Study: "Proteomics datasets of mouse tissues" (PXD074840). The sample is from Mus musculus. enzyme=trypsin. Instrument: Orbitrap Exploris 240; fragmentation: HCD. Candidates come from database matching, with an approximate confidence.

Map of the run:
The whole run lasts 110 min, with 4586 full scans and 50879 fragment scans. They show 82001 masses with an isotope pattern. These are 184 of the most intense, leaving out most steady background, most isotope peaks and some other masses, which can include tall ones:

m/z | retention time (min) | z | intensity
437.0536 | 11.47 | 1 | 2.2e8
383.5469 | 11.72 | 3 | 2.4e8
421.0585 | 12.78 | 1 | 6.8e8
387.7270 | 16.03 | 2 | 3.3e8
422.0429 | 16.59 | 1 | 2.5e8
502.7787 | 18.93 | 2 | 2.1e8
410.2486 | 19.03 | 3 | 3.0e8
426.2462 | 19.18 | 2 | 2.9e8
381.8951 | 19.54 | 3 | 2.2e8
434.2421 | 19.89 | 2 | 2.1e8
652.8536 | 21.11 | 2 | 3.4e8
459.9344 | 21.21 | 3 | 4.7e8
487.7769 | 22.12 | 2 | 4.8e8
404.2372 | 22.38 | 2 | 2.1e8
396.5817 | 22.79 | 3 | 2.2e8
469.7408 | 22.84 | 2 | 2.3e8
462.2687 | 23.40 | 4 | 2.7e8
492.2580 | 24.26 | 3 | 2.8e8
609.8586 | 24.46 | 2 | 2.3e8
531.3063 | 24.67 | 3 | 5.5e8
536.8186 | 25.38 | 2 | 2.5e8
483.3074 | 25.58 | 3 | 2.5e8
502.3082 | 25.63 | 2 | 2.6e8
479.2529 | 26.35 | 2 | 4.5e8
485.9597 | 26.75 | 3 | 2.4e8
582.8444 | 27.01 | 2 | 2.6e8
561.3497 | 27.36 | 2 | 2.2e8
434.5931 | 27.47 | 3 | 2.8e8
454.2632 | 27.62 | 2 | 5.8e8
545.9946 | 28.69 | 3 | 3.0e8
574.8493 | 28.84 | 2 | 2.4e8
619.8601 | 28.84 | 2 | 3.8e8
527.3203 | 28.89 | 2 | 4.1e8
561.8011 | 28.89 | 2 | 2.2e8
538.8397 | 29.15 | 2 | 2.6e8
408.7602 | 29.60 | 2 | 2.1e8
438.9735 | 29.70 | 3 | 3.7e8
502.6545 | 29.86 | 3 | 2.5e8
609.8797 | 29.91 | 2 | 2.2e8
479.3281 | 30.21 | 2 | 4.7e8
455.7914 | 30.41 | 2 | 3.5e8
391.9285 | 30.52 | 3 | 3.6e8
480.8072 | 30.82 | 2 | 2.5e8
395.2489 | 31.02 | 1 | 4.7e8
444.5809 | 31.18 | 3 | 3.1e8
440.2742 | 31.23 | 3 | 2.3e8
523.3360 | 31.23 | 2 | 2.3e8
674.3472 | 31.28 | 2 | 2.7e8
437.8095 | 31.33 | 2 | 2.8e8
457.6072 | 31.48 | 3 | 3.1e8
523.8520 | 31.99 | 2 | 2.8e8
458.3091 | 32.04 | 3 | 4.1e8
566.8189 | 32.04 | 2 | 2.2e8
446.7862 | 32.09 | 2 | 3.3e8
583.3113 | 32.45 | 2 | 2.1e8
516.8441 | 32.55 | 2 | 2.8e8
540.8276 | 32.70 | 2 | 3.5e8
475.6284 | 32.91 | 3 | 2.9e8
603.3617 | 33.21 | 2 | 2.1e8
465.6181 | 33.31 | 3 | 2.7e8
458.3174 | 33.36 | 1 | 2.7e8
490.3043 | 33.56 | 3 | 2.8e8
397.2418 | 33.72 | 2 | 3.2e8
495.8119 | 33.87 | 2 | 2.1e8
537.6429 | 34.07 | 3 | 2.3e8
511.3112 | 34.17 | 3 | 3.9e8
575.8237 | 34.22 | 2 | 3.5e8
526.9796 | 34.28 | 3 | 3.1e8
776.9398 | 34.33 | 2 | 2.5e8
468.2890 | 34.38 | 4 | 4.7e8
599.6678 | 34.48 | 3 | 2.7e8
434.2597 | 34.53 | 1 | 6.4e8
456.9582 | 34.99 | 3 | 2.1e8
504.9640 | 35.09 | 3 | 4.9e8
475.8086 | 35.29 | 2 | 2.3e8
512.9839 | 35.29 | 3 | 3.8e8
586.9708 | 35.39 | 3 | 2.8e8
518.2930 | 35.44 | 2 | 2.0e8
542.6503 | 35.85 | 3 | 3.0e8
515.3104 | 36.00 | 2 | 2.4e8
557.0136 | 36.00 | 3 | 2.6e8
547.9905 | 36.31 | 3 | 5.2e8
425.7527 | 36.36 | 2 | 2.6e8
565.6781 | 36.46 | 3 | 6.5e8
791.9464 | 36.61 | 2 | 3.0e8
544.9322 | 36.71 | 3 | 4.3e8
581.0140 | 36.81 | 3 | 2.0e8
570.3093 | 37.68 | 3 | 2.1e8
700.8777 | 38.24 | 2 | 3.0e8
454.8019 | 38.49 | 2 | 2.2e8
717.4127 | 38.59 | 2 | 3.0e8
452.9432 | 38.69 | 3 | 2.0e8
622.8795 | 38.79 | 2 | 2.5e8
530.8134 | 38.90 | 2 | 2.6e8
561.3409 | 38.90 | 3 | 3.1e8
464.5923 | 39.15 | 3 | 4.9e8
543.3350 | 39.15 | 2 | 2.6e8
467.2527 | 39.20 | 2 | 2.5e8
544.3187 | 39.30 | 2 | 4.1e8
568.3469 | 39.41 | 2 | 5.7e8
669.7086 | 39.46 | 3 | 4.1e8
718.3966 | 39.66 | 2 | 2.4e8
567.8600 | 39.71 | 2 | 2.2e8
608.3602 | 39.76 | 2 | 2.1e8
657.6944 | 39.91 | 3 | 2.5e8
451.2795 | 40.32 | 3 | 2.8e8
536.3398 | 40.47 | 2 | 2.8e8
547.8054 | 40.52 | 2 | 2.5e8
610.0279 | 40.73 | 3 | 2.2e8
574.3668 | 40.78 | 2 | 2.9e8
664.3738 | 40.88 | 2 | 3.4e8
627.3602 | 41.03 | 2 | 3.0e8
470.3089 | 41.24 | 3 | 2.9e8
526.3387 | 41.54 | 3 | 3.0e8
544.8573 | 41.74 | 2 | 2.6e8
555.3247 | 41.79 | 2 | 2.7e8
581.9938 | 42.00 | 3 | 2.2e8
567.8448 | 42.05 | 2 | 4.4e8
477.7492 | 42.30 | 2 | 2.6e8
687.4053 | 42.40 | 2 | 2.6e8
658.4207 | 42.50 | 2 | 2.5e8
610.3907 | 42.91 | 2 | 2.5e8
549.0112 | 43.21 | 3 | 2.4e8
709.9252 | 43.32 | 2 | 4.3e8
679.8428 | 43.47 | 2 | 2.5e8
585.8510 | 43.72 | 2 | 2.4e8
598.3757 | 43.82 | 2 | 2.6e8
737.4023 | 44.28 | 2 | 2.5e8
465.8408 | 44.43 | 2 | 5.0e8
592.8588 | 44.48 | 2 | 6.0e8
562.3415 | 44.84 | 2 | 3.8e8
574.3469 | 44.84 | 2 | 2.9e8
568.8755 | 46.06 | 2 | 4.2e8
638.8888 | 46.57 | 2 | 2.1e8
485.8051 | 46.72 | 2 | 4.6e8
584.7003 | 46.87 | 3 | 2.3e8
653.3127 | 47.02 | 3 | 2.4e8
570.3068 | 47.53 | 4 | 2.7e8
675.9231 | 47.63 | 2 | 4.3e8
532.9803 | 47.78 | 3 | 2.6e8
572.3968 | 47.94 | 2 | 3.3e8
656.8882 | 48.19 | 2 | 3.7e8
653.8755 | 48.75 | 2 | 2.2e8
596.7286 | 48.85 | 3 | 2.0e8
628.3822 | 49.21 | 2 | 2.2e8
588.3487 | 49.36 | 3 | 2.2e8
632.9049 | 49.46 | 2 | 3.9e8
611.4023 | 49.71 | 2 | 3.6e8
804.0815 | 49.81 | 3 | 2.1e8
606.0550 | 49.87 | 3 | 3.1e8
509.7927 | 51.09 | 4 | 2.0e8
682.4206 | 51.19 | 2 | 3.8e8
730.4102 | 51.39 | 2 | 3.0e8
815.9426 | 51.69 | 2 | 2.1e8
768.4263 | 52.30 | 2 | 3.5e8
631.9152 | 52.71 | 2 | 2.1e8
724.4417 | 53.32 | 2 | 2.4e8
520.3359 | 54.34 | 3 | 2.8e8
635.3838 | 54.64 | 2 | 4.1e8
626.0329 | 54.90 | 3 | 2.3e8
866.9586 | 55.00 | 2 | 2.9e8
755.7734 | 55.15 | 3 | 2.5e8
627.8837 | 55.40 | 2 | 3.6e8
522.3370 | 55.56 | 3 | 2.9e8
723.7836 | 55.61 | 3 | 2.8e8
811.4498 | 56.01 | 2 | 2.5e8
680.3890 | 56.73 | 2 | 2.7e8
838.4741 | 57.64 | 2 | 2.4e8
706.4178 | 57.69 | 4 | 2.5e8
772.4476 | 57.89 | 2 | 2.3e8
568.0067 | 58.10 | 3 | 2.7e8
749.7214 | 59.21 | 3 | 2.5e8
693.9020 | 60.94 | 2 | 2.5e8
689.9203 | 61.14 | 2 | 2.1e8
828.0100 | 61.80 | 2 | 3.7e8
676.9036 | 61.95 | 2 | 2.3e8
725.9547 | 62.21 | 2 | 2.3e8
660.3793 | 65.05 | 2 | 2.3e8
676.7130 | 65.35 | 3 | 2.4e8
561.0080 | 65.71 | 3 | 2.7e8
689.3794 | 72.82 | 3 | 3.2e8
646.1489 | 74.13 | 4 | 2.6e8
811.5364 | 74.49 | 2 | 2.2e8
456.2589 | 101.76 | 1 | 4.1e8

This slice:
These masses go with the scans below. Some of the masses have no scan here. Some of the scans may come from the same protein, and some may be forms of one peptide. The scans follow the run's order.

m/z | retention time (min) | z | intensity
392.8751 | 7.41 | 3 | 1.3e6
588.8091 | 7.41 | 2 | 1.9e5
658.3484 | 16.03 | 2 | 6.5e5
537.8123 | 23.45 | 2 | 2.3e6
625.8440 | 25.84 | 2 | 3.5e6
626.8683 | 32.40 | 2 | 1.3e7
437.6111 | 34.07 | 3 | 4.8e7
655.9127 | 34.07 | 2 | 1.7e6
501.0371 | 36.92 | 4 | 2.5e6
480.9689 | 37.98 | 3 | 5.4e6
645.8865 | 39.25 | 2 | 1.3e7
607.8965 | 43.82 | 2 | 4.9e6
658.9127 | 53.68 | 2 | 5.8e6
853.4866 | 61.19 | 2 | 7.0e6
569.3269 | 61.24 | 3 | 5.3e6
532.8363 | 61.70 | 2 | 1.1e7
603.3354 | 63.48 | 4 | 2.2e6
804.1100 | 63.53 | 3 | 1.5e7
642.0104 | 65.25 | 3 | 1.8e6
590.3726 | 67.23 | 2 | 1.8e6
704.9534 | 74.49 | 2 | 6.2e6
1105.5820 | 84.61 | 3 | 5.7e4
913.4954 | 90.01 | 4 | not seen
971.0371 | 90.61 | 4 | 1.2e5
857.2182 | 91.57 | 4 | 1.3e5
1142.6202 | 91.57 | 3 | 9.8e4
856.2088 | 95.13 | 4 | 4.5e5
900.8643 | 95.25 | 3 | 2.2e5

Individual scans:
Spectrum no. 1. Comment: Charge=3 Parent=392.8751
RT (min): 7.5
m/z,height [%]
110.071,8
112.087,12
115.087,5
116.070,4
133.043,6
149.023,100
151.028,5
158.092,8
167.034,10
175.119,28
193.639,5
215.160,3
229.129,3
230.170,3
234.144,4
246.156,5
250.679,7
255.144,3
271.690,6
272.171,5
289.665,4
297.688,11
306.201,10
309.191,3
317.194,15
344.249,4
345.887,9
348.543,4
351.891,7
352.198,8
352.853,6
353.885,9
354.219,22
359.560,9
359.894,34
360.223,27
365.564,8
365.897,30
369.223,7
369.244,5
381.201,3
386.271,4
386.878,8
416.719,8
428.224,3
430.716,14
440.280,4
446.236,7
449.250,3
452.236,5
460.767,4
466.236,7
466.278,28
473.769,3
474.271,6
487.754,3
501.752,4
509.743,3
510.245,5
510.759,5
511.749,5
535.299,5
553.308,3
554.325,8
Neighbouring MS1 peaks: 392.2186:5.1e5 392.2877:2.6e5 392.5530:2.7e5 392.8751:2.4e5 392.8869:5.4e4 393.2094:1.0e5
Interpretation: (tmt)-RANC(cam)EAAR [0.99]
From: Vigilin (Hdlbp, Q8VDJ3)
Fragment ions: 175.119: y(1), 246.156: y(2), 317.194: y(3), 446.236: y(4), 386.271: b(1), 193.639: b(1)(2+), 430.716: b(5)(2+), 466.236: b(6)(2+), 501.752: b(7)(2+), 158.092: y(1)-17, 229.129: y(2)-17, 428.224: y(4)-18, 440.280: b(2)-17, 554.325: b(3)-17, 112.087: imm(R-17), 133.043: imm(C(cam)), 230.170: whole tag

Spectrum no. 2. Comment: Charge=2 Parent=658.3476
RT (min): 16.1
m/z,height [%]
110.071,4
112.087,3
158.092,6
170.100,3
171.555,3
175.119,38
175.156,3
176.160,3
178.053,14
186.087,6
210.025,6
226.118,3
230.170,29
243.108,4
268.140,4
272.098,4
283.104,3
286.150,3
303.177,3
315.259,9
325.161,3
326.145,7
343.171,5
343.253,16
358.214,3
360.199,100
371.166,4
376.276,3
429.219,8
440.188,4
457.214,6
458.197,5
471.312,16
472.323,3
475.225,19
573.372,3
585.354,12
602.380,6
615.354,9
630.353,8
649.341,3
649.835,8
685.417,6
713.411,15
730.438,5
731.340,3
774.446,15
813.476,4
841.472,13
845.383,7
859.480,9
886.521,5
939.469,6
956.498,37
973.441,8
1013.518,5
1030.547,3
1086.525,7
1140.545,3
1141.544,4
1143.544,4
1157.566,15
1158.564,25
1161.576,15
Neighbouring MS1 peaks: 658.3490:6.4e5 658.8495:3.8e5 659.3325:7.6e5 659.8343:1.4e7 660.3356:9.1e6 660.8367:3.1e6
Interpretation: (tmt)-LQNQQN(deam)GQR [0.99]
From: Mitochondrial glutamate carrier 1 (Slc25a22, Q9D6M3)
Fragment ions: 175.119: y(1), 303.177: y(2), 360.199: y(3), 475.225: y(4), 731.340: y(6), 845.383: y(7), 973.441: y(8), 343.253: b(1), 471.312: b(2), 585.354: b(3), 713.411: b(4), 841.472: b(5), 956.498: b(6), 1013.518: b(7), 158.092: y(1)-17, 286.150: y(2)-17, 343.171: y(3)-17, 457.214: y(4)-18, 458.197: y(4)-17, 939.469: b(6)-17, 315.259: a(1), 685.417: a(4), 813.476: a(5), 649.341: prec-18(2+), 649.835: prec-17(2+), 186.087: internal-GQ, 243.108: internal-QN, 371.166: internal-QNQ, 112.087: imm(R-17), 230.170: whole tag

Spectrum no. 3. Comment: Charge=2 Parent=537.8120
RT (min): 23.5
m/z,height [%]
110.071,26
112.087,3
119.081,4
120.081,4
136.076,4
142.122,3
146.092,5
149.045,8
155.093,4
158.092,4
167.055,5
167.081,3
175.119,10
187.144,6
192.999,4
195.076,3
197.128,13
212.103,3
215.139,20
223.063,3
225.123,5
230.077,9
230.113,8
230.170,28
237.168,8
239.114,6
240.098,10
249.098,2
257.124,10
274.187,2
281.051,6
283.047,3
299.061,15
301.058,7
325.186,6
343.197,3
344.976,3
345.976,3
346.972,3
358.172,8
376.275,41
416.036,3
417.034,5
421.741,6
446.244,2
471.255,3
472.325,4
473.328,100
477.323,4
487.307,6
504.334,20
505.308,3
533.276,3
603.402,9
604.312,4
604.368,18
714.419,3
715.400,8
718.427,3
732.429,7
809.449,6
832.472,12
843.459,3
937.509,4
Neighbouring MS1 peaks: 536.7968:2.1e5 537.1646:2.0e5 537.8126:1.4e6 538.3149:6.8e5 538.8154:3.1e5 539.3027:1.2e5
Interpretation: ITQQMPK(tmt) [0.98]
From: Vigilin (Hdlbp, Q8VDJ3)
Fragment ions: 376.275: y(1), 473.328: y(2), 604.368: y(3), 732.429: y(4), 215.139: b(2), 343.197: b(3), 471.255: b(4), 714.419: y(4)-18, 715.400: y(4)-17, 843.459: y(5)-17, 197.128: b(2)-18, 325.186: b(3)-18, 187.144: a(2), 212.103: internal-TQ-18, 230.113: internal-TQ, 257.124: internal-QQ, 358.172: internal-TQQ, 230.170: whole tag

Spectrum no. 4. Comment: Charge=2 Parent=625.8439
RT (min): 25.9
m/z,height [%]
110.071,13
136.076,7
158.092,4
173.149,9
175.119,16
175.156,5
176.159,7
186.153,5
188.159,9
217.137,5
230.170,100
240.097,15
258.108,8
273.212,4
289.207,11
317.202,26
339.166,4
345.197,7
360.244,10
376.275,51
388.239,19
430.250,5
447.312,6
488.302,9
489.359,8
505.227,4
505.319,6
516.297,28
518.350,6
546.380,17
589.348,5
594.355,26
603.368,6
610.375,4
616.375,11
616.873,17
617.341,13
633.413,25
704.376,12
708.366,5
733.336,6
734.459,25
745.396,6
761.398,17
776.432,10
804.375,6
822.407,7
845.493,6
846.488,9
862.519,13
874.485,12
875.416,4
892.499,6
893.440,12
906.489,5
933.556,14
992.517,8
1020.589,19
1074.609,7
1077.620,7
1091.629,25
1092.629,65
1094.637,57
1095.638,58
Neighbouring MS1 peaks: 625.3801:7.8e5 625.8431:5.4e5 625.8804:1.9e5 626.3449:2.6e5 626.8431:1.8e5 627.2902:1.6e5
Interpretation: (tmt)-DC(cam)VEAAK(tmt) [0.90]
From: Vigilin (Hdlbp, Q8VDJ3)
Fragment ions: 376.275: y(1), 447.312: y(2), 518.350: y(3), 906.489: y(6), 345.197: b(1), 505.227: b(2), 733.336: b(4), 804.375: b(5), 875.416: b(6), 317.202: a(1), 230.170: whole tag

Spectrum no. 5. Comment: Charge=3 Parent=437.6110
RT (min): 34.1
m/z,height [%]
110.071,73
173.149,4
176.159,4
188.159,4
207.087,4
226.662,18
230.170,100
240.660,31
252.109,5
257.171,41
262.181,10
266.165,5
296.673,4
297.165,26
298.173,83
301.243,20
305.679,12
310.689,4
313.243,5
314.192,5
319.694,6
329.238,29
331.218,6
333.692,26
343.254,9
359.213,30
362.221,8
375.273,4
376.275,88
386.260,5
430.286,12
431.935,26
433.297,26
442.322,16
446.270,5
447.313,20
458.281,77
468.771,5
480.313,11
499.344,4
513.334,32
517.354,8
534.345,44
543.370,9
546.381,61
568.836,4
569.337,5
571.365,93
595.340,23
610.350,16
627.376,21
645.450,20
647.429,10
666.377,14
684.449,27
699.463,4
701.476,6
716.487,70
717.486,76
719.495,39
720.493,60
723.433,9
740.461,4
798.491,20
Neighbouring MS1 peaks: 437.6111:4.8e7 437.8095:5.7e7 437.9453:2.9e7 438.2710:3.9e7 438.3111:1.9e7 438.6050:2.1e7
Interpretation: (tmt)-EVLLNHK(tmt) [0.99]
From: Cytochrome P450 2E1 (Cyp2e1, Q05421)
Fragment ions: 376.275: y(1), 513.334: y(2), 257.171: y(2)(2+), 627.376: y(3), 314.192: y(3)(2+), 740.461: y(4), 359.213: b(1), 458.281: b(2), 571.365: b(3), 684.449: b(4), 798.491: b(5), 610.350: y(3)-17, 305.679: y(3)-17(2+), 723.433: y(4)-17, 362.221: y(4)-17(2+), 331.218: a(1), 430.286: a(2), 543.370: a(3), 431.935: prec-17(3+), 110.071: imm(H), 230.170: whole tag

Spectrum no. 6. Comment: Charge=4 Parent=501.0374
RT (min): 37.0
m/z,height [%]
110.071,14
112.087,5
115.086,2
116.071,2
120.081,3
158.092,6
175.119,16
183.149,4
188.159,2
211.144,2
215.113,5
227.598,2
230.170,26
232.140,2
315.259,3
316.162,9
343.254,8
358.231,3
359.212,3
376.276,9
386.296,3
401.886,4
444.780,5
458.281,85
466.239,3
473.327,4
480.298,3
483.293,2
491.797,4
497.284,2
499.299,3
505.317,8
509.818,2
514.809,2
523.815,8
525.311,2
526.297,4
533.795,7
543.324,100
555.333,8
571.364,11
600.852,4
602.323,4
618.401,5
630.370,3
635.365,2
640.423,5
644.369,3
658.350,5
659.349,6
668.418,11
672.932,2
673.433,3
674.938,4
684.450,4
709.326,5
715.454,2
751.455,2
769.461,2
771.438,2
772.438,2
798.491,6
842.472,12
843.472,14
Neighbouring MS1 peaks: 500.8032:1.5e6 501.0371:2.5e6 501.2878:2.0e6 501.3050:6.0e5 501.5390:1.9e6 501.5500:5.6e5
Relative to scan 5, the neutral mass is about 690.31 Da heavier. The peaks in common include that scan's b(1), b(2), b(3), b(4) and b(5). Shifted by that mass, divided by the ion's charge: scan 5's y(2)(2+) to 602.323 (y(8)(2+) here), y(3)(2+) to 659.349 (y(9)(2+) here).
Interpretation: (tmt)-EVLLNHK(tmt)NEFSGR [0.99]
From: Cytochrome P450 2E1 (Cyp2e1, Q05421)
Fragment ions: 175.119: y(1), 232.140: y(2), 466.239: y(4), 709.326: y(6), 533.795: y(7)(2+), 602.323: y(8)(2+), 401.886: y(8)(3+), 659.349: y(9)(2+), 359.212: b(1), 458.281: b(2), 571.364: b(3), 684.450: b(4), 798.491: b(5), 158.092: y(1)-17, 215.113: y(2)-17, 110.071: imm(H), 112.087: imm(R-17), 120.081: imm(F), 230.170: whole tag
Probable second peptide in the scan: (tmt)-LDPITGR/2 at m/z 500.80, with 543.324: y(5), 555.333: b(3), 658.350: y(6), 668.418: b(4), 769.461: b(5)

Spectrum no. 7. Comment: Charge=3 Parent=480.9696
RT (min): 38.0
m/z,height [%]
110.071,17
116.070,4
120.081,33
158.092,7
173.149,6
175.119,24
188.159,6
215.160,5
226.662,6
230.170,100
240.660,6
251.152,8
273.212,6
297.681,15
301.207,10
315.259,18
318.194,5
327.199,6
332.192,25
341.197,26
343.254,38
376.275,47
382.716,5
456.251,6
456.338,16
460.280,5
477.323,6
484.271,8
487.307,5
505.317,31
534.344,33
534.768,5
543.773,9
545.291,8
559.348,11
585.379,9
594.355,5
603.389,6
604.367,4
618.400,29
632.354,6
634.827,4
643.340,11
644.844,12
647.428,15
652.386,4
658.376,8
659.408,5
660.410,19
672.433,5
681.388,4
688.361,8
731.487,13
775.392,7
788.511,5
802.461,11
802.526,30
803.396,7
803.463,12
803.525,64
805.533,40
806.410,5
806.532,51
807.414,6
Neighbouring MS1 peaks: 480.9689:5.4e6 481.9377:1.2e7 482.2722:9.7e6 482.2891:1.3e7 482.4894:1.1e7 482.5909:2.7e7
Interpretation: (tmt)-LHNSLIGTK(tmt) [0.99]
From: Vigilin (Hdlbp, Q8VDJ3)
Fragment ions: 376.275: y(1), 477.323: y(2), 534.344: y(3), 647.428: y(4), 343.254: b(1), 240.660: b(2)(2+), 594.355: b(3), 297.681: b(3)(2+), 681.388: b(4), 341.197: b(4)(2+), 332.192: b(4)-18(2+), 315.259: a(1), 110.071: imm(H), 230.170: whole tag

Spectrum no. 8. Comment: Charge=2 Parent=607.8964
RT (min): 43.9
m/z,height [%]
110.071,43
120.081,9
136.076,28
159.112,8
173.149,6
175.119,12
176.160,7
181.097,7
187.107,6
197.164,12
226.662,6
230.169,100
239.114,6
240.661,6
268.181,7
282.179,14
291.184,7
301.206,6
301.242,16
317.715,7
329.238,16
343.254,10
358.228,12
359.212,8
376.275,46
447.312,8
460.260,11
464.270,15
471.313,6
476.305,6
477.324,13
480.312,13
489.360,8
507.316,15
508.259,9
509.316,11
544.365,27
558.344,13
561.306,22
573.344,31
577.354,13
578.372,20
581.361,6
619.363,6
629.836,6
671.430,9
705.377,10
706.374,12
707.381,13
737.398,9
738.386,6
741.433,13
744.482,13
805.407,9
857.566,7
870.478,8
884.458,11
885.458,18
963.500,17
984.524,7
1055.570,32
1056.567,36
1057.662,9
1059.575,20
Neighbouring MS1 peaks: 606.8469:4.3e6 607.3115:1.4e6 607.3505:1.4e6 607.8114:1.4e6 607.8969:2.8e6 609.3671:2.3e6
Interpretation: (tmt)-QISLPAK(tmt) [0.99]
From: Mitochondrial glutamate carrier 1 (Slc25a22, Q9D6M3)
Fragment ions: 376.275: y(1), 447.312: y(2), 544.365: y(3), 744.482: y(5), 857.566: y(6), 358.228: b(1), 471.313: b(2), 558.344: b(3), 671.430: b(4), 230.169: whole tag

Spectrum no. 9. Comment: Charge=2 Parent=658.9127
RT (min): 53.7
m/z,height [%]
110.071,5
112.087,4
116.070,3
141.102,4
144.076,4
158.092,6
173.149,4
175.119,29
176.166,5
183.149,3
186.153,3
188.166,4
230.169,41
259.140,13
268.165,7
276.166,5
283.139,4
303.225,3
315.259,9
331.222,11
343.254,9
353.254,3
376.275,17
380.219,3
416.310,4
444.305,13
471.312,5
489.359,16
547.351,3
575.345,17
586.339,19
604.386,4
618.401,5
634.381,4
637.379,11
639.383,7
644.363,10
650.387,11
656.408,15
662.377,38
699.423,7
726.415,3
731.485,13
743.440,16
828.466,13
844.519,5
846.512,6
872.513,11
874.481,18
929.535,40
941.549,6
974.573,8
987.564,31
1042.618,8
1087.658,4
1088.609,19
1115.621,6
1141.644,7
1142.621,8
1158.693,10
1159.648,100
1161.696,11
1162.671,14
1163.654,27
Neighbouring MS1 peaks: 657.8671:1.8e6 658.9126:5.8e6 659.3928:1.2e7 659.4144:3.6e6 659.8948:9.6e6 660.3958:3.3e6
Interpretation: (tmt)-LQDLELK(tmt) [0.99]
From: Vigilin (Hdlbp, Q8VDJ3) (or a close relative)
Fragment ions: 376.275: y(1), 489.359: y(2), 618.401: y(3), 731.485: y(4), 846.512: y(5), 974.573: y(6), 343.254: b(1), 471.312: b(2), 586.339: b(3), 699.423: b(4), 828.466: b(5), 941.549: b(6), 315.259: a(1), 230.169: whole tag
Probable second peptide in the scan: (tmt)-TLMSPLGITR/2 at m/z 659.39, with 175.119: y(1), 276.166: y(2), 444.305: b(2), 575.345: b(3), 656.408: y(6), 662.377: b(4), 743.440: y(7), 872.513: b(6), 874.481: y(8), 929.535: b(7), 987.564: y(9), 1042.618: b(8)

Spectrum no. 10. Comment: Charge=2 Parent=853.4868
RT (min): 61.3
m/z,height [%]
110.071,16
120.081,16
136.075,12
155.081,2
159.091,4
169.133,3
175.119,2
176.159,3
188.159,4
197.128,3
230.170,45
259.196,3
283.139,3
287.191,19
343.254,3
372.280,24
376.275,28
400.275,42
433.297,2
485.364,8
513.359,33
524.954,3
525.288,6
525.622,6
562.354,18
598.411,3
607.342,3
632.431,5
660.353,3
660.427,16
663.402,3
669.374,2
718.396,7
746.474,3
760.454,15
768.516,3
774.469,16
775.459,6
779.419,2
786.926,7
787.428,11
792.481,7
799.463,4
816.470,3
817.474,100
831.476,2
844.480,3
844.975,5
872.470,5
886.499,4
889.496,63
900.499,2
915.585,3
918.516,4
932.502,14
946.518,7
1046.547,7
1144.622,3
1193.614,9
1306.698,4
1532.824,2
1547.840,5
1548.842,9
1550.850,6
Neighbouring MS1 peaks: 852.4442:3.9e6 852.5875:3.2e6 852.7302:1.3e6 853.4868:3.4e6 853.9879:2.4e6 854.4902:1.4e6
Interpretation: (tmt)-GIIFNN(deam)GPTWK(tmt) [0.99]
From: Cytochrome P450 2E1 (Cyp2e1, Q05421)
Fragment ions: 376.275: y(1), 562.354: y(2), 663.402: y(3), 760.454: y(4), 817.474: y(5), 932.502: y(6), 1046.547: y(7), 1193.614: y(8), 1306.698: y(9), 287.191: b(1), 400.275: b(2), 513.359: b(3), 660.427: b(4), 774.469: b(5), 889.496: b(6), 946.518: b(7), 1144.622: b(9), 799.463: y(5)-18, 872.470: b(6)-17, 259.196: a(1), 372.280: a(2), 485.364: a(3), 632.431: a(4), 746.474: a(5), 918.516: a(7), 844.480: prec-18(2+), 844.975: prec-17(2+), 155.081: internal-GP, 120.081: imm(F), 159.091: imm(W), 230.170: whole tag

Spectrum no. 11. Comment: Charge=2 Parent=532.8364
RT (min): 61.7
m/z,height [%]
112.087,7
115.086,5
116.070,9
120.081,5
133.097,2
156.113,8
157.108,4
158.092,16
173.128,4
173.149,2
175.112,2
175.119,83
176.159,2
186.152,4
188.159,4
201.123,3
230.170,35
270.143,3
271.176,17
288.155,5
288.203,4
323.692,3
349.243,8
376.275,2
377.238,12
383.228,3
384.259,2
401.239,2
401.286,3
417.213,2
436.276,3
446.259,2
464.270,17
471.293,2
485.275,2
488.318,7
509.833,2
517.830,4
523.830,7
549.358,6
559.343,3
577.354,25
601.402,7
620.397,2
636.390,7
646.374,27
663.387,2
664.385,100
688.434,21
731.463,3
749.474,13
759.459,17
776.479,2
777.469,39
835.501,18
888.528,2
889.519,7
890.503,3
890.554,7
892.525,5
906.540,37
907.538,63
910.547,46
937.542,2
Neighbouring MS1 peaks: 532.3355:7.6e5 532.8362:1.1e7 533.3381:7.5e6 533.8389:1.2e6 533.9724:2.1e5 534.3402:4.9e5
Interpretation: (tmt)-FSLSILR [0.99]
From: Cytochrome P450 2E1 (Cyp2e1, Q05421)
Fragment ions: 175.119: y(1), 288.203: y(2), 401.286: y(3), 488.318: y(4), 601.402: y(5), 688.434: y(6), 377.238: b(1), 464.270: b(2), 577.354: b(3), 664.385: b(4), 777.469: b(5), 890.554: b(6), 157.108: y(1)-18, 158.092: y(1)-17, 271.176: y(2)-17, 384.259: y(3)-17, 471.293: y(4)-17, 446.259: b(2)-18, 559.343: b(3)-18, 646.374: b(4)-18, 759.459: b(5)-18, 349.243: a(1), 436.276: a(2), 549.358: a(3), 636.390: a(4), 749.474: a(5), 523.830: prec-18(2+), 173.128: internal-SL-28, 201.123: internal-SL, 270.143: internal-SLS-18, 288.155: internal-SLS, 401.239: internal-SLSI, 112.087: imm(R-17), 120.081: imm(F), 230.170: whole tag

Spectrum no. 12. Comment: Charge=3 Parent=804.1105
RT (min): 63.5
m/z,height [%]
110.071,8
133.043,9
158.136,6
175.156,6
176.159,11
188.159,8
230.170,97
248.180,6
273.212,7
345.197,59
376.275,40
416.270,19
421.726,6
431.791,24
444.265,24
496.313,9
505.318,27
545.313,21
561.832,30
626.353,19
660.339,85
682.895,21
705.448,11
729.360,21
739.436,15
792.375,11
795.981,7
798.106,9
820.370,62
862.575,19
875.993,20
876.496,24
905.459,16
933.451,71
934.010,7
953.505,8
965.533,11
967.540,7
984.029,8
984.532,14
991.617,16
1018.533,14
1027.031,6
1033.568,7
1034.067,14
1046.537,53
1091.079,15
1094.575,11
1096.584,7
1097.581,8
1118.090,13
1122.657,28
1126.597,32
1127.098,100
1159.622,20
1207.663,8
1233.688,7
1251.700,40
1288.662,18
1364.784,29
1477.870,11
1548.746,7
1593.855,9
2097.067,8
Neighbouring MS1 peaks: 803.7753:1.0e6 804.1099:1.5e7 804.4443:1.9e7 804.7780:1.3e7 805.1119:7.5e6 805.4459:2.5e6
Interpretation: (tmt)-DVTDC(cam)LLIEMEK(tmt)EK(tmt) [0.99]
From: Cytochrome P450 2E1 (Cyp2e1, Q05421)
Fragment ions: 376.275: y(1), 505.318: y(2), 862.575: y(3), 431.791: y(3)(2+), 991.617: y(4), 496.313: y(4)(2+), 1122.657: y(5), 561.832: y(5)(2+), 1251.700: y(6), 626.353: y(6)(2+), 1364.784: y(7), 682.895: y(7)(2+), 1477.870: y(8), 739.436: y(8)(2+), 795.981: y(9)(2+), 875.993: y(10)(2+), 984.029: y(12)(2+), 1033.568: y(13)(2+), 345.197: b(1), 444.265: b(2), 545.313: b(3), 660.339: b(4), 820.370: b(5), 933.451: b(6), 1046.537: b(7), 1159.622: b(8), 1288.662: b(9), 1548.746: b(11), 953.505: b(12)(2+), 1233.688: y(6)-18, 416.270: a(2), 792.375: a(5), 905.459: a(6), 798.106: prec-18(3+), 133.043: imm(C(cam)), 230.170: whole tag, 876.496: y(10)(2+) iso1, 984.532: y(12)(2+) iso1, 1034.067: y(13)(2+) iso1

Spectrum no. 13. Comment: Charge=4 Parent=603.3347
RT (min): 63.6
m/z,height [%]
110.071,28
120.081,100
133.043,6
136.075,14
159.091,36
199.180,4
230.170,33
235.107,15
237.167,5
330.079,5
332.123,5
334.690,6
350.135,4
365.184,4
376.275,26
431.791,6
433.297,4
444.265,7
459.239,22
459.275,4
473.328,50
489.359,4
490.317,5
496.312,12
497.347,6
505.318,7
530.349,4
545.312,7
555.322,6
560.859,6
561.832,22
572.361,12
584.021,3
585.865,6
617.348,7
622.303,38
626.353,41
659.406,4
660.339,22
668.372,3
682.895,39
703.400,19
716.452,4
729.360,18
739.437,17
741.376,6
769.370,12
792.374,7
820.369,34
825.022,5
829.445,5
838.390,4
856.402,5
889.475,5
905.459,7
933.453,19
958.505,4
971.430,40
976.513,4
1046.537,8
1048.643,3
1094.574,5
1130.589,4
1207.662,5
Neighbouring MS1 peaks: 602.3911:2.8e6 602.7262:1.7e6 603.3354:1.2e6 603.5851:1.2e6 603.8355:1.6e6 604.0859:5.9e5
The same neutral mass as scan 12, in a different charge state and at about the same time. Recurring here: scan 12's y(1), y(2), y(3)(2+), y(4)(2+), y(5)(2+), y(6)(2+), y(7)(2+) and y(8)(2+).
Interpretation: (tmt)-DVTDC(cam)LLIEMEK(tmt)EK(tmt) [0.99]
From: Cytochrome P450 2E1 (Cyp2e1, Q05421)
Fragment ions: 376.275: y(1), 505.318: y(2), 431.791: y(3)(2+), 496.312: y(4)(2+), 561.832: y(5)(2+), 626.353: y(6)(2+), 682.895: y(7)(2+), 739.437: y(8)(2+), 444.265: b(2), 545.312: b(3), 660.339: b(4), 820.369: b(5), 933.453: b(6), 1046.537: b(7), 617.348: y(6)-18(2+), 792.374: a(5), 905.459: a(6), 133.043: imm(C(cam)), 230.170: whole tag

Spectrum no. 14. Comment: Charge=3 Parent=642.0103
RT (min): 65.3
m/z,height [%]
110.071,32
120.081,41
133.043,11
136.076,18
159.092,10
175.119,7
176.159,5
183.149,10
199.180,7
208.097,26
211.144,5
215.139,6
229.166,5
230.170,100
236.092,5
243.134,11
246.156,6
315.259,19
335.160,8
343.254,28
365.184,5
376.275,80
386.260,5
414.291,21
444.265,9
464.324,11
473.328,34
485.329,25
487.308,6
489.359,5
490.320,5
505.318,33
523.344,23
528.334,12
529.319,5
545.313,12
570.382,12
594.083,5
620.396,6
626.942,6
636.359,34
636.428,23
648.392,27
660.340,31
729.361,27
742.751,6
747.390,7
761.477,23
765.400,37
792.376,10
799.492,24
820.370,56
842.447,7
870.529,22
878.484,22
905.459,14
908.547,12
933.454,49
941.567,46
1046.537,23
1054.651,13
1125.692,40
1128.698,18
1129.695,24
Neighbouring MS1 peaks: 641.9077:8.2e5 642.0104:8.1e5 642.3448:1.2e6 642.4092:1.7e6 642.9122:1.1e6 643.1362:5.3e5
Against scan 12, the neutral mass is about 486.30 Da lighter. Shared peaks include scan 12's b(2), b(3), b(4), b(5), b(6), b(7), y(1) and y(2). Shifted by that mass: scan 12's y(5) to 636.359 (y(3) here), y(6) to 765.400 (y(4) here), y(7) to 878.484 (y(5) here).
Interpretation: (tmt)-DVTDC(cam)LLIEMEK(tmt) [0.99]
From: Cytochrome P450 2E1 (Cyp2e1, Q05421)
Fragment ions: 376.275: y(1), 505.318: y(2), 636.359: y(3), 765.400: y(4), 878.484: y(5), 444.265: b(2), 545.313: b(3), 660.340: b(4), 820.370: b(5), 933.454: b(6), 1046.537: b(7), 487.308: y(2)-18, 747.390: y(4)-18, 792.376: a(5), 905.459: a(6), 133.043: imm(C(cam)), 230.170: whole tag
Probable second peptide in the scan: (tmt)-IAAYLFK(tmt)/2 at m/z 642.41, with 414.291: b(2), 485.329: b(3), 523.344: y(2), 636.428: y(3), 648.392: b(4), 761.477: b(5), 799.492: y(4), 870.529: y(5), 908.547: b(6), 941.567: y(6)

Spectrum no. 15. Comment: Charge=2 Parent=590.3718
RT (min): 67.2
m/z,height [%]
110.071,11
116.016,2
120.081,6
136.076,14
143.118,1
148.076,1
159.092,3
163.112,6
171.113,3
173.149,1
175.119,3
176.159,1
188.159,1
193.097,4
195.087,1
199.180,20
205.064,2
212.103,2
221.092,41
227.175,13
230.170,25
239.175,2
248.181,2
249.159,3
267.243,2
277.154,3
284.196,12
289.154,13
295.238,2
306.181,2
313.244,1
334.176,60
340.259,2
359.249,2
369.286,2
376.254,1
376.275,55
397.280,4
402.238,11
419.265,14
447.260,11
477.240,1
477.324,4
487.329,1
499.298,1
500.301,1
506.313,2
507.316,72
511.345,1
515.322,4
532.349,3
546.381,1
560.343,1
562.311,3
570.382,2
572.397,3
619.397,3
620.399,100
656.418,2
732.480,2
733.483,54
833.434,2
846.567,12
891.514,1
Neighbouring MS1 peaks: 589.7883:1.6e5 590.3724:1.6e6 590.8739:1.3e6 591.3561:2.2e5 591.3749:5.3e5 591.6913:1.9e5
Interpretation: YGLLILMK(tmt) [0.99]
From: Cytochrome P450 2E1 (Cyp2e1, Q05421)
Fragment ions: 376.275: y(1), 507.316: y(2), 620.399: y(3), 733.483: y(4), 846.567: y(5), 221.092: b(2), 334.176: b(3), 447.260: b(4), 560.343: b(5), 359.249: y(1)-17, 193.097: a(2), 306.181: a(3), 419.265: a(4), 532.349: a(5), 143.118: internal-GL-28, 171.113: internal-GL, 199.180: internal-LL-28, 227.175: internal-LL, 284.196: internal-GLL, 340.259: internal-LLI, 397.280: internal-GLLI, 136.076: imm(Y), 230.170: whole tag

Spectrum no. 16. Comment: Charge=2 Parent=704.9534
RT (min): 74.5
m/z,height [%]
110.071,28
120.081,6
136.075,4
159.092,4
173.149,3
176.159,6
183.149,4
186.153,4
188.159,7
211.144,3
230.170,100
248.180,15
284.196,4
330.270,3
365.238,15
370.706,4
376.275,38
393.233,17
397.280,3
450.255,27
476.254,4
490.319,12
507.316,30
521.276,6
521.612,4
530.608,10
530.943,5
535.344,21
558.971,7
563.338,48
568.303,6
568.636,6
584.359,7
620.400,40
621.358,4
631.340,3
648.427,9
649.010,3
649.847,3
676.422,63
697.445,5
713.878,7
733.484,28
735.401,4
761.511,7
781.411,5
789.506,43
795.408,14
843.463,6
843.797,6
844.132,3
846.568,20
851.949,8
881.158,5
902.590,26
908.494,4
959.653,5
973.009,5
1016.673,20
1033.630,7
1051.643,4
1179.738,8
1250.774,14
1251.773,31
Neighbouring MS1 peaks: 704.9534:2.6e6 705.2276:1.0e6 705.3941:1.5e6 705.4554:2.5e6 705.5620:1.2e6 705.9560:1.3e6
Relative to scan 15, the neutral mass is about 229.16 Da heavier. Shared peaks include that scan's y(1), y(2), y(3), y(4) and y(5). Shifted by that mass: that scan's b(2) to 450.255, b(3) to 563.338, b(4) to 676.422, b(5) to 789.506.
Interpretation: (tmt)-YGLLILMK(tmt) [0.99]
From: Cytochrome P450 2E1 (Cyp2e1, Q05421)
Fragment ions: 376.275: y(1), 507.316: y(2), 620.400: y(3), 733.484: y(4), 846.568: y(5), 959.653: y(6), 1016.673: y(7), 393.233: b(1), 450.255: b(2), 563.338: b(3), 676.422: b(4), 789.506: b(5), 902.590: b(6), 1033.630: b(7), 365.238: a(1), 535.344: a(3), 648.427: a(4), 761.511: a(5), 284.196: internal-GLL, 397.280: internal-GLLI, 136.075: imm(Y), 230.170: whole tag

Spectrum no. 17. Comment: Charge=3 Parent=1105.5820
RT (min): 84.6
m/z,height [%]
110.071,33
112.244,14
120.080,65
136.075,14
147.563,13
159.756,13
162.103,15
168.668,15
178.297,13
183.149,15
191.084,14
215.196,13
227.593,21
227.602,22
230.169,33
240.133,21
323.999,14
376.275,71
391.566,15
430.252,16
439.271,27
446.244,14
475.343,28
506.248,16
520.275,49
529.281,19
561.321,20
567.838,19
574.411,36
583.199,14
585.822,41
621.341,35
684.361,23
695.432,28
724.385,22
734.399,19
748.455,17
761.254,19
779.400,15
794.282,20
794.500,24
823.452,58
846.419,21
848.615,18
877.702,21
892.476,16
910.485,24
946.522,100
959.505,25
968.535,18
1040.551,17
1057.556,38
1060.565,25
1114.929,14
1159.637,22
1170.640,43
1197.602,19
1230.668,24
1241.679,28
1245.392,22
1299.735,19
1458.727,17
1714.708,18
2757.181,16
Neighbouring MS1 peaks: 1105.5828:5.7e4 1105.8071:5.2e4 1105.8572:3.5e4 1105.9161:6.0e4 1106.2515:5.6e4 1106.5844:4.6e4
Interpretation: (tmt)-SPFYVSFLAGC(cam)VAGSAAAVAVNPC(cam)DVVK(tmt) [0.99]
From: Mitochondrial glutamate carrier 1 (Slc25a22, Q9D6M3)
Fragment ions: 376.275: y(1), 475.343: y(2), 574.411: y(3), 946.522: y(6), 1060.565: y(7), 1159.637: y(8), 1230.668: y(9), 561.321: b(3), 724.385: b(4), 823.452: b(5), 910.485: b(6), 1057.556: b(7), 1170.640: b(8), 1241.679: b(9), 1458.727: b(11), 892.476: b(6)-18, 120.080: imm(F), 136.075: imm(Y), 230.169: whole tag

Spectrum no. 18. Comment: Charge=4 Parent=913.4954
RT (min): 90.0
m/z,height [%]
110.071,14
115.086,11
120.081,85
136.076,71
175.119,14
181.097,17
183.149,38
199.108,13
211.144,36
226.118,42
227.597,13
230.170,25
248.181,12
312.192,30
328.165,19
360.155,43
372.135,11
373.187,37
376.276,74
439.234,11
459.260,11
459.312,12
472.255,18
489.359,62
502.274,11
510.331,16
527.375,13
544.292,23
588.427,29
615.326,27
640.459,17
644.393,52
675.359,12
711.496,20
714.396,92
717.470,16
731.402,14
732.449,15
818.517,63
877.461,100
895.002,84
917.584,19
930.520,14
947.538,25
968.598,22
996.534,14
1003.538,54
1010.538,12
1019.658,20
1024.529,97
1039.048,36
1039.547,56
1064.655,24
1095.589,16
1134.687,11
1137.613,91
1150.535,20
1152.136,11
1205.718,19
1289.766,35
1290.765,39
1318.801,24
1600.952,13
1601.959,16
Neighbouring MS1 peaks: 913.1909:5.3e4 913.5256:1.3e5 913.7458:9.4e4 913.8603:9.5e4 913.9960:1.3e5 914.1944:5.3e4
Interpretation: TK(tmt)GQPFDPTFLIGC(cam)APC(cam)NVIADILFNK(tmt)R [0.99]
From: Cytochrome P450 2E1 (Cyp2e1, Q05421)
Fragment ions: 175.119: y(1), 1019.658: y(6), 510.331: y(6)(2+), 1134.687: y(7), 1205.718: y(8), 1318.801: y(9), 895.002: y(13)(2+), 930.520: y(14)(2+), 1010.538: y(15)(2+), 1039.048: y(16)(2+), 1095.589: y(17)(2+), 1152.136: y(18)(2+), 459.312: b(2), 644.393: b(4), 1003.538: b(7), 502.274: b(7)(2+), 731.402: b(11)(2+), 360.155: internal-PFD, 372.135: internal-PC(cam)N, 373.187: internal-QPF, 459.260: internal-PTFL, 120.081: imm(F), 230.170: whole tag, 1039.547: y(16)(2+) iso1

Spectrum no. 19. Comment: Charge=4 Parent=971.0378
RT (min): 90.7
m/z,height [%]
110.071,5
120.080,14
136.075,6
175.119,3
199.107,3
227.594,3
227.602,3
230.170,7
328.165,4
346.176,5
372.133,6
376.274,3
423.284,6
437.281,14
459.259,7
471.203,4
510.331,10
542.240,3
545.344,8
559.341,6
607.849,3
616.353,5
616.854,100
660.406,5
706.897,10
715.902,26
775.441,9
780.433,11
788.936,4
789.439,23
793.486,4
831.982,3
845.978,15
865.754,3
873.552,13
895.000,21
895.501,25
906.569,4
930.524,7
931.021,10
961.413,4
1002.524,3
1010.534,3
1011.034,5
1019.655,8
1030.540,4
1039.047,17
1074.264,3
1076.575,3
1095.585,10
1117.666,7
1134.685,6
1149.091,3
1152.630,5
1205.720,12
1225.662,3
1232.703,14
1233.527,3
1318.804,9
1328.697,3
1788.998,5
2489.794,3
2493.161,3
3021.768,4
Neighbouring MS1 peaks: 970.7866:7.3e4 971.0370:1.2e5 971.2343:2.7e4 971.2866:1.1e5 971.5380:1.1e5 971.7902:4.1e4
Interpretation: (tmt)-TK(tmt)GQPFDPTFLIGC(cam)APC(cam)NVIADILFNK(tmt)R selected as M+1 [0.99]
From: Cytochrome P450 2E1 (Cyp2e1, Q05421)
Fragment ions: 175.119: y(1), 793.486: y(4), 906.569: y(5), 1019.655: y(6), 510.331: y(6)(2+), 1134.685: y(7), 1205.720: y(8), 1318.804: y(9), 1788.998: y(13), 895.000: y(13)(2+), 930.524: y(14)(2+), 1010.534: y(15)(2+), 1039.047: y(16)(2+), 1095.585: y(17)(2+), 1225.662: y(19)(2+), 873.552: b(4), 437.281: b(4)(2+), 1117.666: b(6), 559.341: b(6)(2+), 1232.703: b(7), 616.854: b(7)(2+), 715.902: b(9)(2+), 789.439: b(10)(2+), 845.978: b(11)(2+), 931.021: b(13)(2+), 1030.540: y(16)-17(2+), 607.849: b(7)-18(2+), 706.897: b(9)-18(2+), 780.433: b(10)-18(2+), 1002.524: b(14)-17(2+), 199.107: internal-PT, 328.165: internal-PTF-18, 346.176: internal-PTF, 372.133: internal-PC(cam)N, 459.259: internal-PTFL, 471.203: internal-PC(cam)NV, 120.080: imm(F), 230.170: whole tag, 895.501: y(13)(2+) iso1, 1011.034: y(15)(2+) iso1

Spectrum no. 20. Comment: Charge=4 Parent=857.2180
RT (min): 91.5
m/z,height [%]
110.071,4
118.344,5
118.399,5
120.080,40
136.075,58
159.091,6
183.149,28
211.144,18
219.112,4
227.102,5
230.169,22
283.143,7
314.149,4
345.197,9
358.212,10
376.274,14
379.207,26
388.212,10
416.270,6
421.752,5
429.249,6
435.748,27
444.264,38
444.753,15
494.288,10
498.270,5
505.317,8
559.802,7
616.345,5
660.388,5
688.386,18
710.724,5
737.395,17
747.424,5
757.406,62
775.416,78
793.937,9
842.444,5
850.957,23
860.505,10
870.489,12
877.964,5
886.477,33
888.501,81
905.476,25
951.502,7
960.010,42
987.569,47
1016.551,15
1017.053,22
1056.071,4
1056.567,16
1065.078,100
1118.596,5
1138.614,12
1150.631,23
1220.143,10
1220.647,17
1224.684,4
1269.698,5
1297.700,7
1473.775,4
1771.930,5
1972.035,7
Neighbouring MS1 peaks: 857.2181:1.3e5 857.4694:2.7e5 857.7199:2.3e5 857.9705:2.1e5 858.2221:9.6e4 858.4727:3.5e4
Interpretation: (tmt)-DVPFSIVYFPLFANLNQLGRPSSEEK(tmt) [0.99]
From: Mitochondrial glutamate carrier 1 (Slc25a22, Q9D6M3)
Fragment ions: 376.274: y(1), 505.317: y(2), 905.476: y(6), 1118.596: y(8), 559.802: y(8)(2+), 616.345: y(9)(2+), 1473.775: y(11), 737.395: y(11)(2+), 793.937: y(12)(2+), 850.957: y(13)(2+), 1771.930: y(14), 886.477: y(14)(2+), 960.010: y(15)(2+), 1016.551: y(16)(2+), 1065.078: y(17)(2+), 1138.614: y(18)(2+), 1220.143: y(19)(2+), 345.197: b(1), 444.264: b(2), 688.386: b(4), 775.416: b(5), 888.501: b(6), 987.569: b(7), 1150.631: b(8), 1297.700: b(9), 842.444: y(13)-17(2+), 877.964: y(14)-17(2+), 951.502: y(15)-17(2+), 1056.071: y(17)-18(2+), 1056.567: y(17)-17(2+), 757.406: b(5)-18, 870.489: b(6)-18, 416.270: a(2), 660.388: a(4), 747.424: a(5), 860.505: a(6), 1269.698: a(9), 183.149: internal-PL-28, 211.144: internal-PL, 219.112: internal-FA, 358.212: internal-FPL, 429.249: internal-PLFA, 120.080: imm(F), 136.075: imm(Y), 230.169: whole tag, 1017.053: y(16)(2+) iso1, 1220.647: y(19)(2+) iso1

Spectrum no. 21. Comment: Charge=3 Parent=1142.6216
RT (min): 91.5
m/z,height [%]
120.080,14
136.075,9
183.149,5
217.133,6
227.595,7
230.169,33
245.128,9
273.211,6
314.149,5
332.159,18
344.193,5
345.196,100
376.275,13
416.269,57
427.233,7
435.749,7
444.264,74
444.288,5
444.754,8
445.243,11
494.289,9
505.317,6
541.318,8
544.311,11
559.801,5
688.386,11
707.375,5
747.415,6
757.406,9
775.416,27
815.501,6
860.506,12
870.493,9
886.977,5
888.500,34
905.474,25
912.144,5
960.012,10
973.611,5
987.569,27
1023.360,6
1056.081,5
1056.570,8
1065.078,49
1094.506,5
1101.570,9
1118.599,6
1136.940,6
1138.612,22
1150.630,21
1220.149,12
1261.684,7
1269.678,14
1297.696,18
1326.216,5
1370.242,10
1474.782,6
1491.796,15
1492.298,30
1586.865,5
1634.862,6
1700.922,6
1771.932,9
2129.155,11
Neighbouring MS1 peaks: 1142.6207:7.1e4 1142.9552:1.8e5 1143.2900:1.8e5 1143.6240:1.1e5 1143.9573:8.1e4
The same neutral mass as scan 20, at another charge and at about the same time. Recurring here: that scan's y(6), y(8), y(8)(2+), y(14), y(15)(2+), y(17)(2+), y(18)(2+) and y(19)(2+).
Interpretation: (tmt)-DVPFSIVYFPLFANLNQLGRPSSEEK(tmt) [0.99]
From: Mitochondrial glutamate carrier 1 (Slc25a22, Q9D6M3)
Fragment ions: 376.275: y(1), 505.317: y(2), 905.474: y(6), 1118.599: y(8), 559.801: y(8)(2+), 1586.865: y(12), 1700.922: y(13), 1771.932: y(14), 960.012: y(15)(2+), 2129.155: y(17), 1065.078: y(17)(2+), 1138.612: y(18)(2+), 1220.149: y(19)(2+), 1269.678: y(20)(2+), 1326.216: y(21)(2+), 1491.796: y(24)(2+), 345.196: b(1), 444.264: b(2), 541.318: b(3), 688.386: b(4), 775.416: b(5), 888.500: b(6), 987.569: b(7), 1150.630: b(8), 1297.696: b(9), 1101.570: y(8)-17, 1056.081: y(17)-18(2+), 1056.570: y(17)-17(2+), 757.406: b(5)-18, 870.493: b(6)-18, 416.269: a(2), 860.506: a(6), 1136.940: prec-17(3+), 217.133: internal-PF-28, 245.128: internal-PF, 314.149: internal-PFS-18, 332.159: internal-PFS, 445.243: internal-PFSI, 544.311: internal-PFSIV, 707.375: internal-PFSIVY, 120.080: imm(F), 136.075: imm(Y), 230.169: whole tag, 1492.298: y(24)(2+) iso1

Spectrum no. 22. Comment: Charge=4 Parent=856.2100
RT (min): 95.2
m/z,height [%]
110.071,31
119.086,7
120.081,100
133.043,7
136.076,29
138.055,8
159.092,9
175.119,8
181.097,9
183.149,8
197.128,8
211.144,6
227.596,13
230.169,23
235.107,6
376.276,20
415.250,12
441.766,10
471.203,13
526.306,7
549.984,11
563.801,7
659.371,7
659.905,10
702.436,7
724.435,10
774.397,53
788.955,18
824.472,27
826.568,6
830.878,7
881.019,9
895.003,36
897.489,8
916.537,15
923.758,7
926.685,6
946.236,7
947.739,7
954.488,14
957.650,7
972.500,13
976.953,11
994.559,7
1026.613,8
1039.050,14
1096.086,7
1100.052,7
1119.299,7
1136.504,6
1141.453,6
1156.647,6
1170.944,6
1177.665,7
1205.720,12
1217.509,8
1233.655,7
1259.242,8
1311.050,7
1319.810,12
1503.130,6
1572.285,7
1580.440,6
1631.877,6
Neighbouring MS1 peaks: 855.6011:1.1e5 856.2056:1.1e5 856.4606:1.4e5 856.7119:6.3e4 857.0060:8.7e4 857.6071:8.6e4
Relative to scan 18, this peptide measures about 229.14 Da lighter. Recurring here: that scan's y(1), y(8), y(13)(2+) and y(16)(2+). Moved by the same mass: scan 18's b(4) to 415.250 (b(2) here), b(7) to 774.397 (b(5) here).
Interpretation: (tmt)-GQPFDPTFLIGC(cam)APC(cam)NVIADILFNK(tmt)R [0.90]
From: Cytochrome P450 2E1 (Cyp2e1, Q05421)
Fragment ions: 175.119: y(1), 1205.720: y(8), 659.905: y(9)(2+), 895.003: y(13)(2+), 1039.050: y(16)(2+), 415.250: b(2), 659.371: b(4), 774.397: b(5), 972.500: b(7), 954.488: b(7)-18, 471.203: internal-PC(cam)NV, 120.081: imm(F), 133.043: imm(C(cam)), 230.169: whole tag

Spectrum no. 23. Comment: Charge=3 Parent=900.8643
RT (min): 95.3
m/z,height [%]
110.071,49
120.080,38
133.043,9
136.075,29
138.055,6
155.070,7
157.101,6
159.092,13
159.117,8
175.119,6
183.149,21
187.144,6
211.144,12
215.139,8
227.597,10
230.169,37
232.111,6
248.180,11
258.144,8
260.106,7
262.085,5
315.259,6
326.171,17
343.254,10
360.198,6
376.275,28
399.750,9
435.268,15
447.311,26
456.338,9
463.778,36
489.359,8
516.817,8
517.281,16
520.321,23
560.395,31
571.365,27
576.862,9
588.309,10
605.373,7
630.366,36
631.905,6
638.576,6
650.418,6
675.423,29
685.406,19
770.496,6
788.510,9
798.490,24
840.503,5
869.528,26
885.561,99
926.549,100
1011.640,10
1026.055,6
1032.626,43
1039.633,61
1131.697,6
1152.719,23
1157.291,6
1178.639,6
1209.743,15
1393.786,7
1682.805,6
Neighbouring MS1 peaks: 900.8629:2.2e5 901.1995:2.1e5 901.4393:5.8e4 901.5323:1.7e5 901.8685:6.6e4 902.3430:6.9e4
Interpretation: (tmt)-LIN(deam)GGIAGLIGVTC(cam)VFPIDLAK(tmt) [0.99]
From: Mitochondrial glutamate carrier 1 (Slc25a22, Q9D6M3)
Fragment ions: 376.275: y(1), 447.311: y(2), 560.395: y(3), 675.423: y(4), 788.510: y(5), 885.561: y(6), 1032.626: y(7), 516.817: y(7)(2+), 1131.697: y(8), 343.254: b(1), 456.338: b(2), 571.365: b(3), 685.406: b(5), 798.490: b(6), 869.528: b(7), 926.549: b(8), 1039.633: b(9), 1152.719: b(10), 1209.743: b(11), 770.496: y(5)-18, 315.259: a(1), 1011.640: a(9), 183.149: internal-PI-28, 211.144: internal-PI, 232.111: internal-C(cam)V-28, 258.144: internal-GVT, 260.106: internal-C(cam)V, 262.085: internal-TC(cam), 326.171: internal-PID, 120.080: imm(F), 133.043: imm(C(cam)), 230.169: whole tag

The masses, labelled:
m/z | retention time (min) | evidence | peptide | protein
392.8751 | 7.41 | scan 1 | (tmt)-RANC(cam)EAAR | Hdlbp
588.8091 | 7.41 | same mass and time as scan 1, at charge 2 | (tmt)-RANC(cam)EAAR | Hdlbp
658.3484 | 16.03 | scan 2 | (tmt)-LQNQQN(deam)GQR | Slc25a22
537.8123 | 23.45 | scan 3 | ITQQMPK(tmt) | Hdlbp
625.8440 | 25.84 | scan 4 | (tmt)-DC(cam)VEAAK(tmt) | Hdlbp
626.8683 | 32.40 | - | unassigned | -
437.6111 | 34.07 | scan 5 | (tmt)-EVLLNHK(tmt) | Cyp2e1
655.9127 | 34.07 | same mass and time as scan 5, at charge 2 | (tmt)-EVLLNHK(tmt) | Cyp2e1
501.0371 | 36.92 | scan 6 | (tmt)-EVLLNHK(tmt)NEFSGR | Cyp2e1
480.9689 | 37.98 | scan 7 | (tmt)-LHNSLIGTK(tmt) | Hdlbp
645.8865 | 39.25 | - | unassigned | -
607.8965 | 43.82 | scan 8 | (tmt)-QISLPAK(tmt) | Slc25a22
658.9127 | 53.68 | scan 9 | (tmt)-LQDLELK(tmt) | Hdlbp (or a close relative)
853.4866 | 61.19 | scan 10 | (tmt)-GIIFNN(deam)GPTWK(tmt) | Cyp2e1
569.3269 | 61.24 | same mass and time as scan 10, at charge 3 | (tmt)-GIIFNN(deam)GPTWK(tmt) | Cyp2e1
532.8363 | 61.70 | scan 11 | (tmt)-FSLSILR | Cyp2e1
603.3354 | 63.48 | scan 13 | (tmt)-DVTDC(cam)LLIEMEK(tmt)EK(tmt) | Cyp2e1
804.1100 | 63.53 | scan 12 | (tmt)-DVTDC(cam)LLIEMEK(tmt)EK(tmt) | Cyp2e1
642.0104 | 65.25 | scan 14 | (tmt)-DVTDC(cam)LLIEMEK(tmt) | Cyp2e1
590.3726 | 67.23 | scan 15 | YGLLILMK(tmt) | Cyp2e1
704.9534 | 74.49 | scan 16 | (tmt)-YGLLILMK(tmt) | Cyp2e1
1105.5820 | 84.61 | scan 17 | (tmt)-SPFYVSFLAGC(cam)VAGSAAAVAVNPC(cam)DVVK(tmt) | Slc25a22
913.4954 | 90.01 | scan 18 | TK(tmt)GQPFDPTFLIGC(cam)APC(cam)NVIADILFNK(tmt)R | Cyp2e1
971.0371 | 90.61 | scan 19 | (tmt)-TK(tmt)GQPFDPTFLIGC(cam)APC(cam)NVIADILFNK(tmt)R selected as M+1 | Cyp2e1
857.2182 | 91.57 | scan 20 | (tmt)-DVPFSIVYFPLFANLNQLGRPSSEEK(tmt) | Slc25a22
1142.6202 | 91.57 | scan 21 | (tmt)-DVPFSIVYFPLFANLNQLGRPSSEEK(tmt) | Slc25a22
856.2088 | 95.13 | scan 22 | (tmt)-GQPFDPTFLIGC(cam)APC(cam)NVIADILFNK(tmt)R | Cyp2e1
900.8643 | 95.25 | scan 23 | (tmt)-LIN(deam)GGIAGLIGVTC(cam)VFPIDLAK(tmt) | Slc25a22

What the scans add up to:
- Scans 1, 3, 4, 7 and 9: 5 peptides of Vigilin (Hdlbp, Q8VDJ3). These scans cover residues 173-179, 390-396, 633-640, 664-672 and 854-860 of its 1268 residues. 1 of the peptides could also come from a close relative.
- Scans 2, 8, 17, 20, 21 and 23: 5 peptides of Mitochondrial glutamate carrier 1 (Slc25a22, Q9D6M3). These scans cover residues 5-33, 36-44 and 197-250 of its 323 residues.
- Scans 5, 6, 10, 11, 12, 13, 14, 15, 16, 18, 19 and 22: 9 peptides of Cytochrome P450 2E1 (Cyp2e1, Q05421). These scans cover residues 88-100, 113-123, 128-134, 161-188, 264-277 and 310-317 of its 493 residues.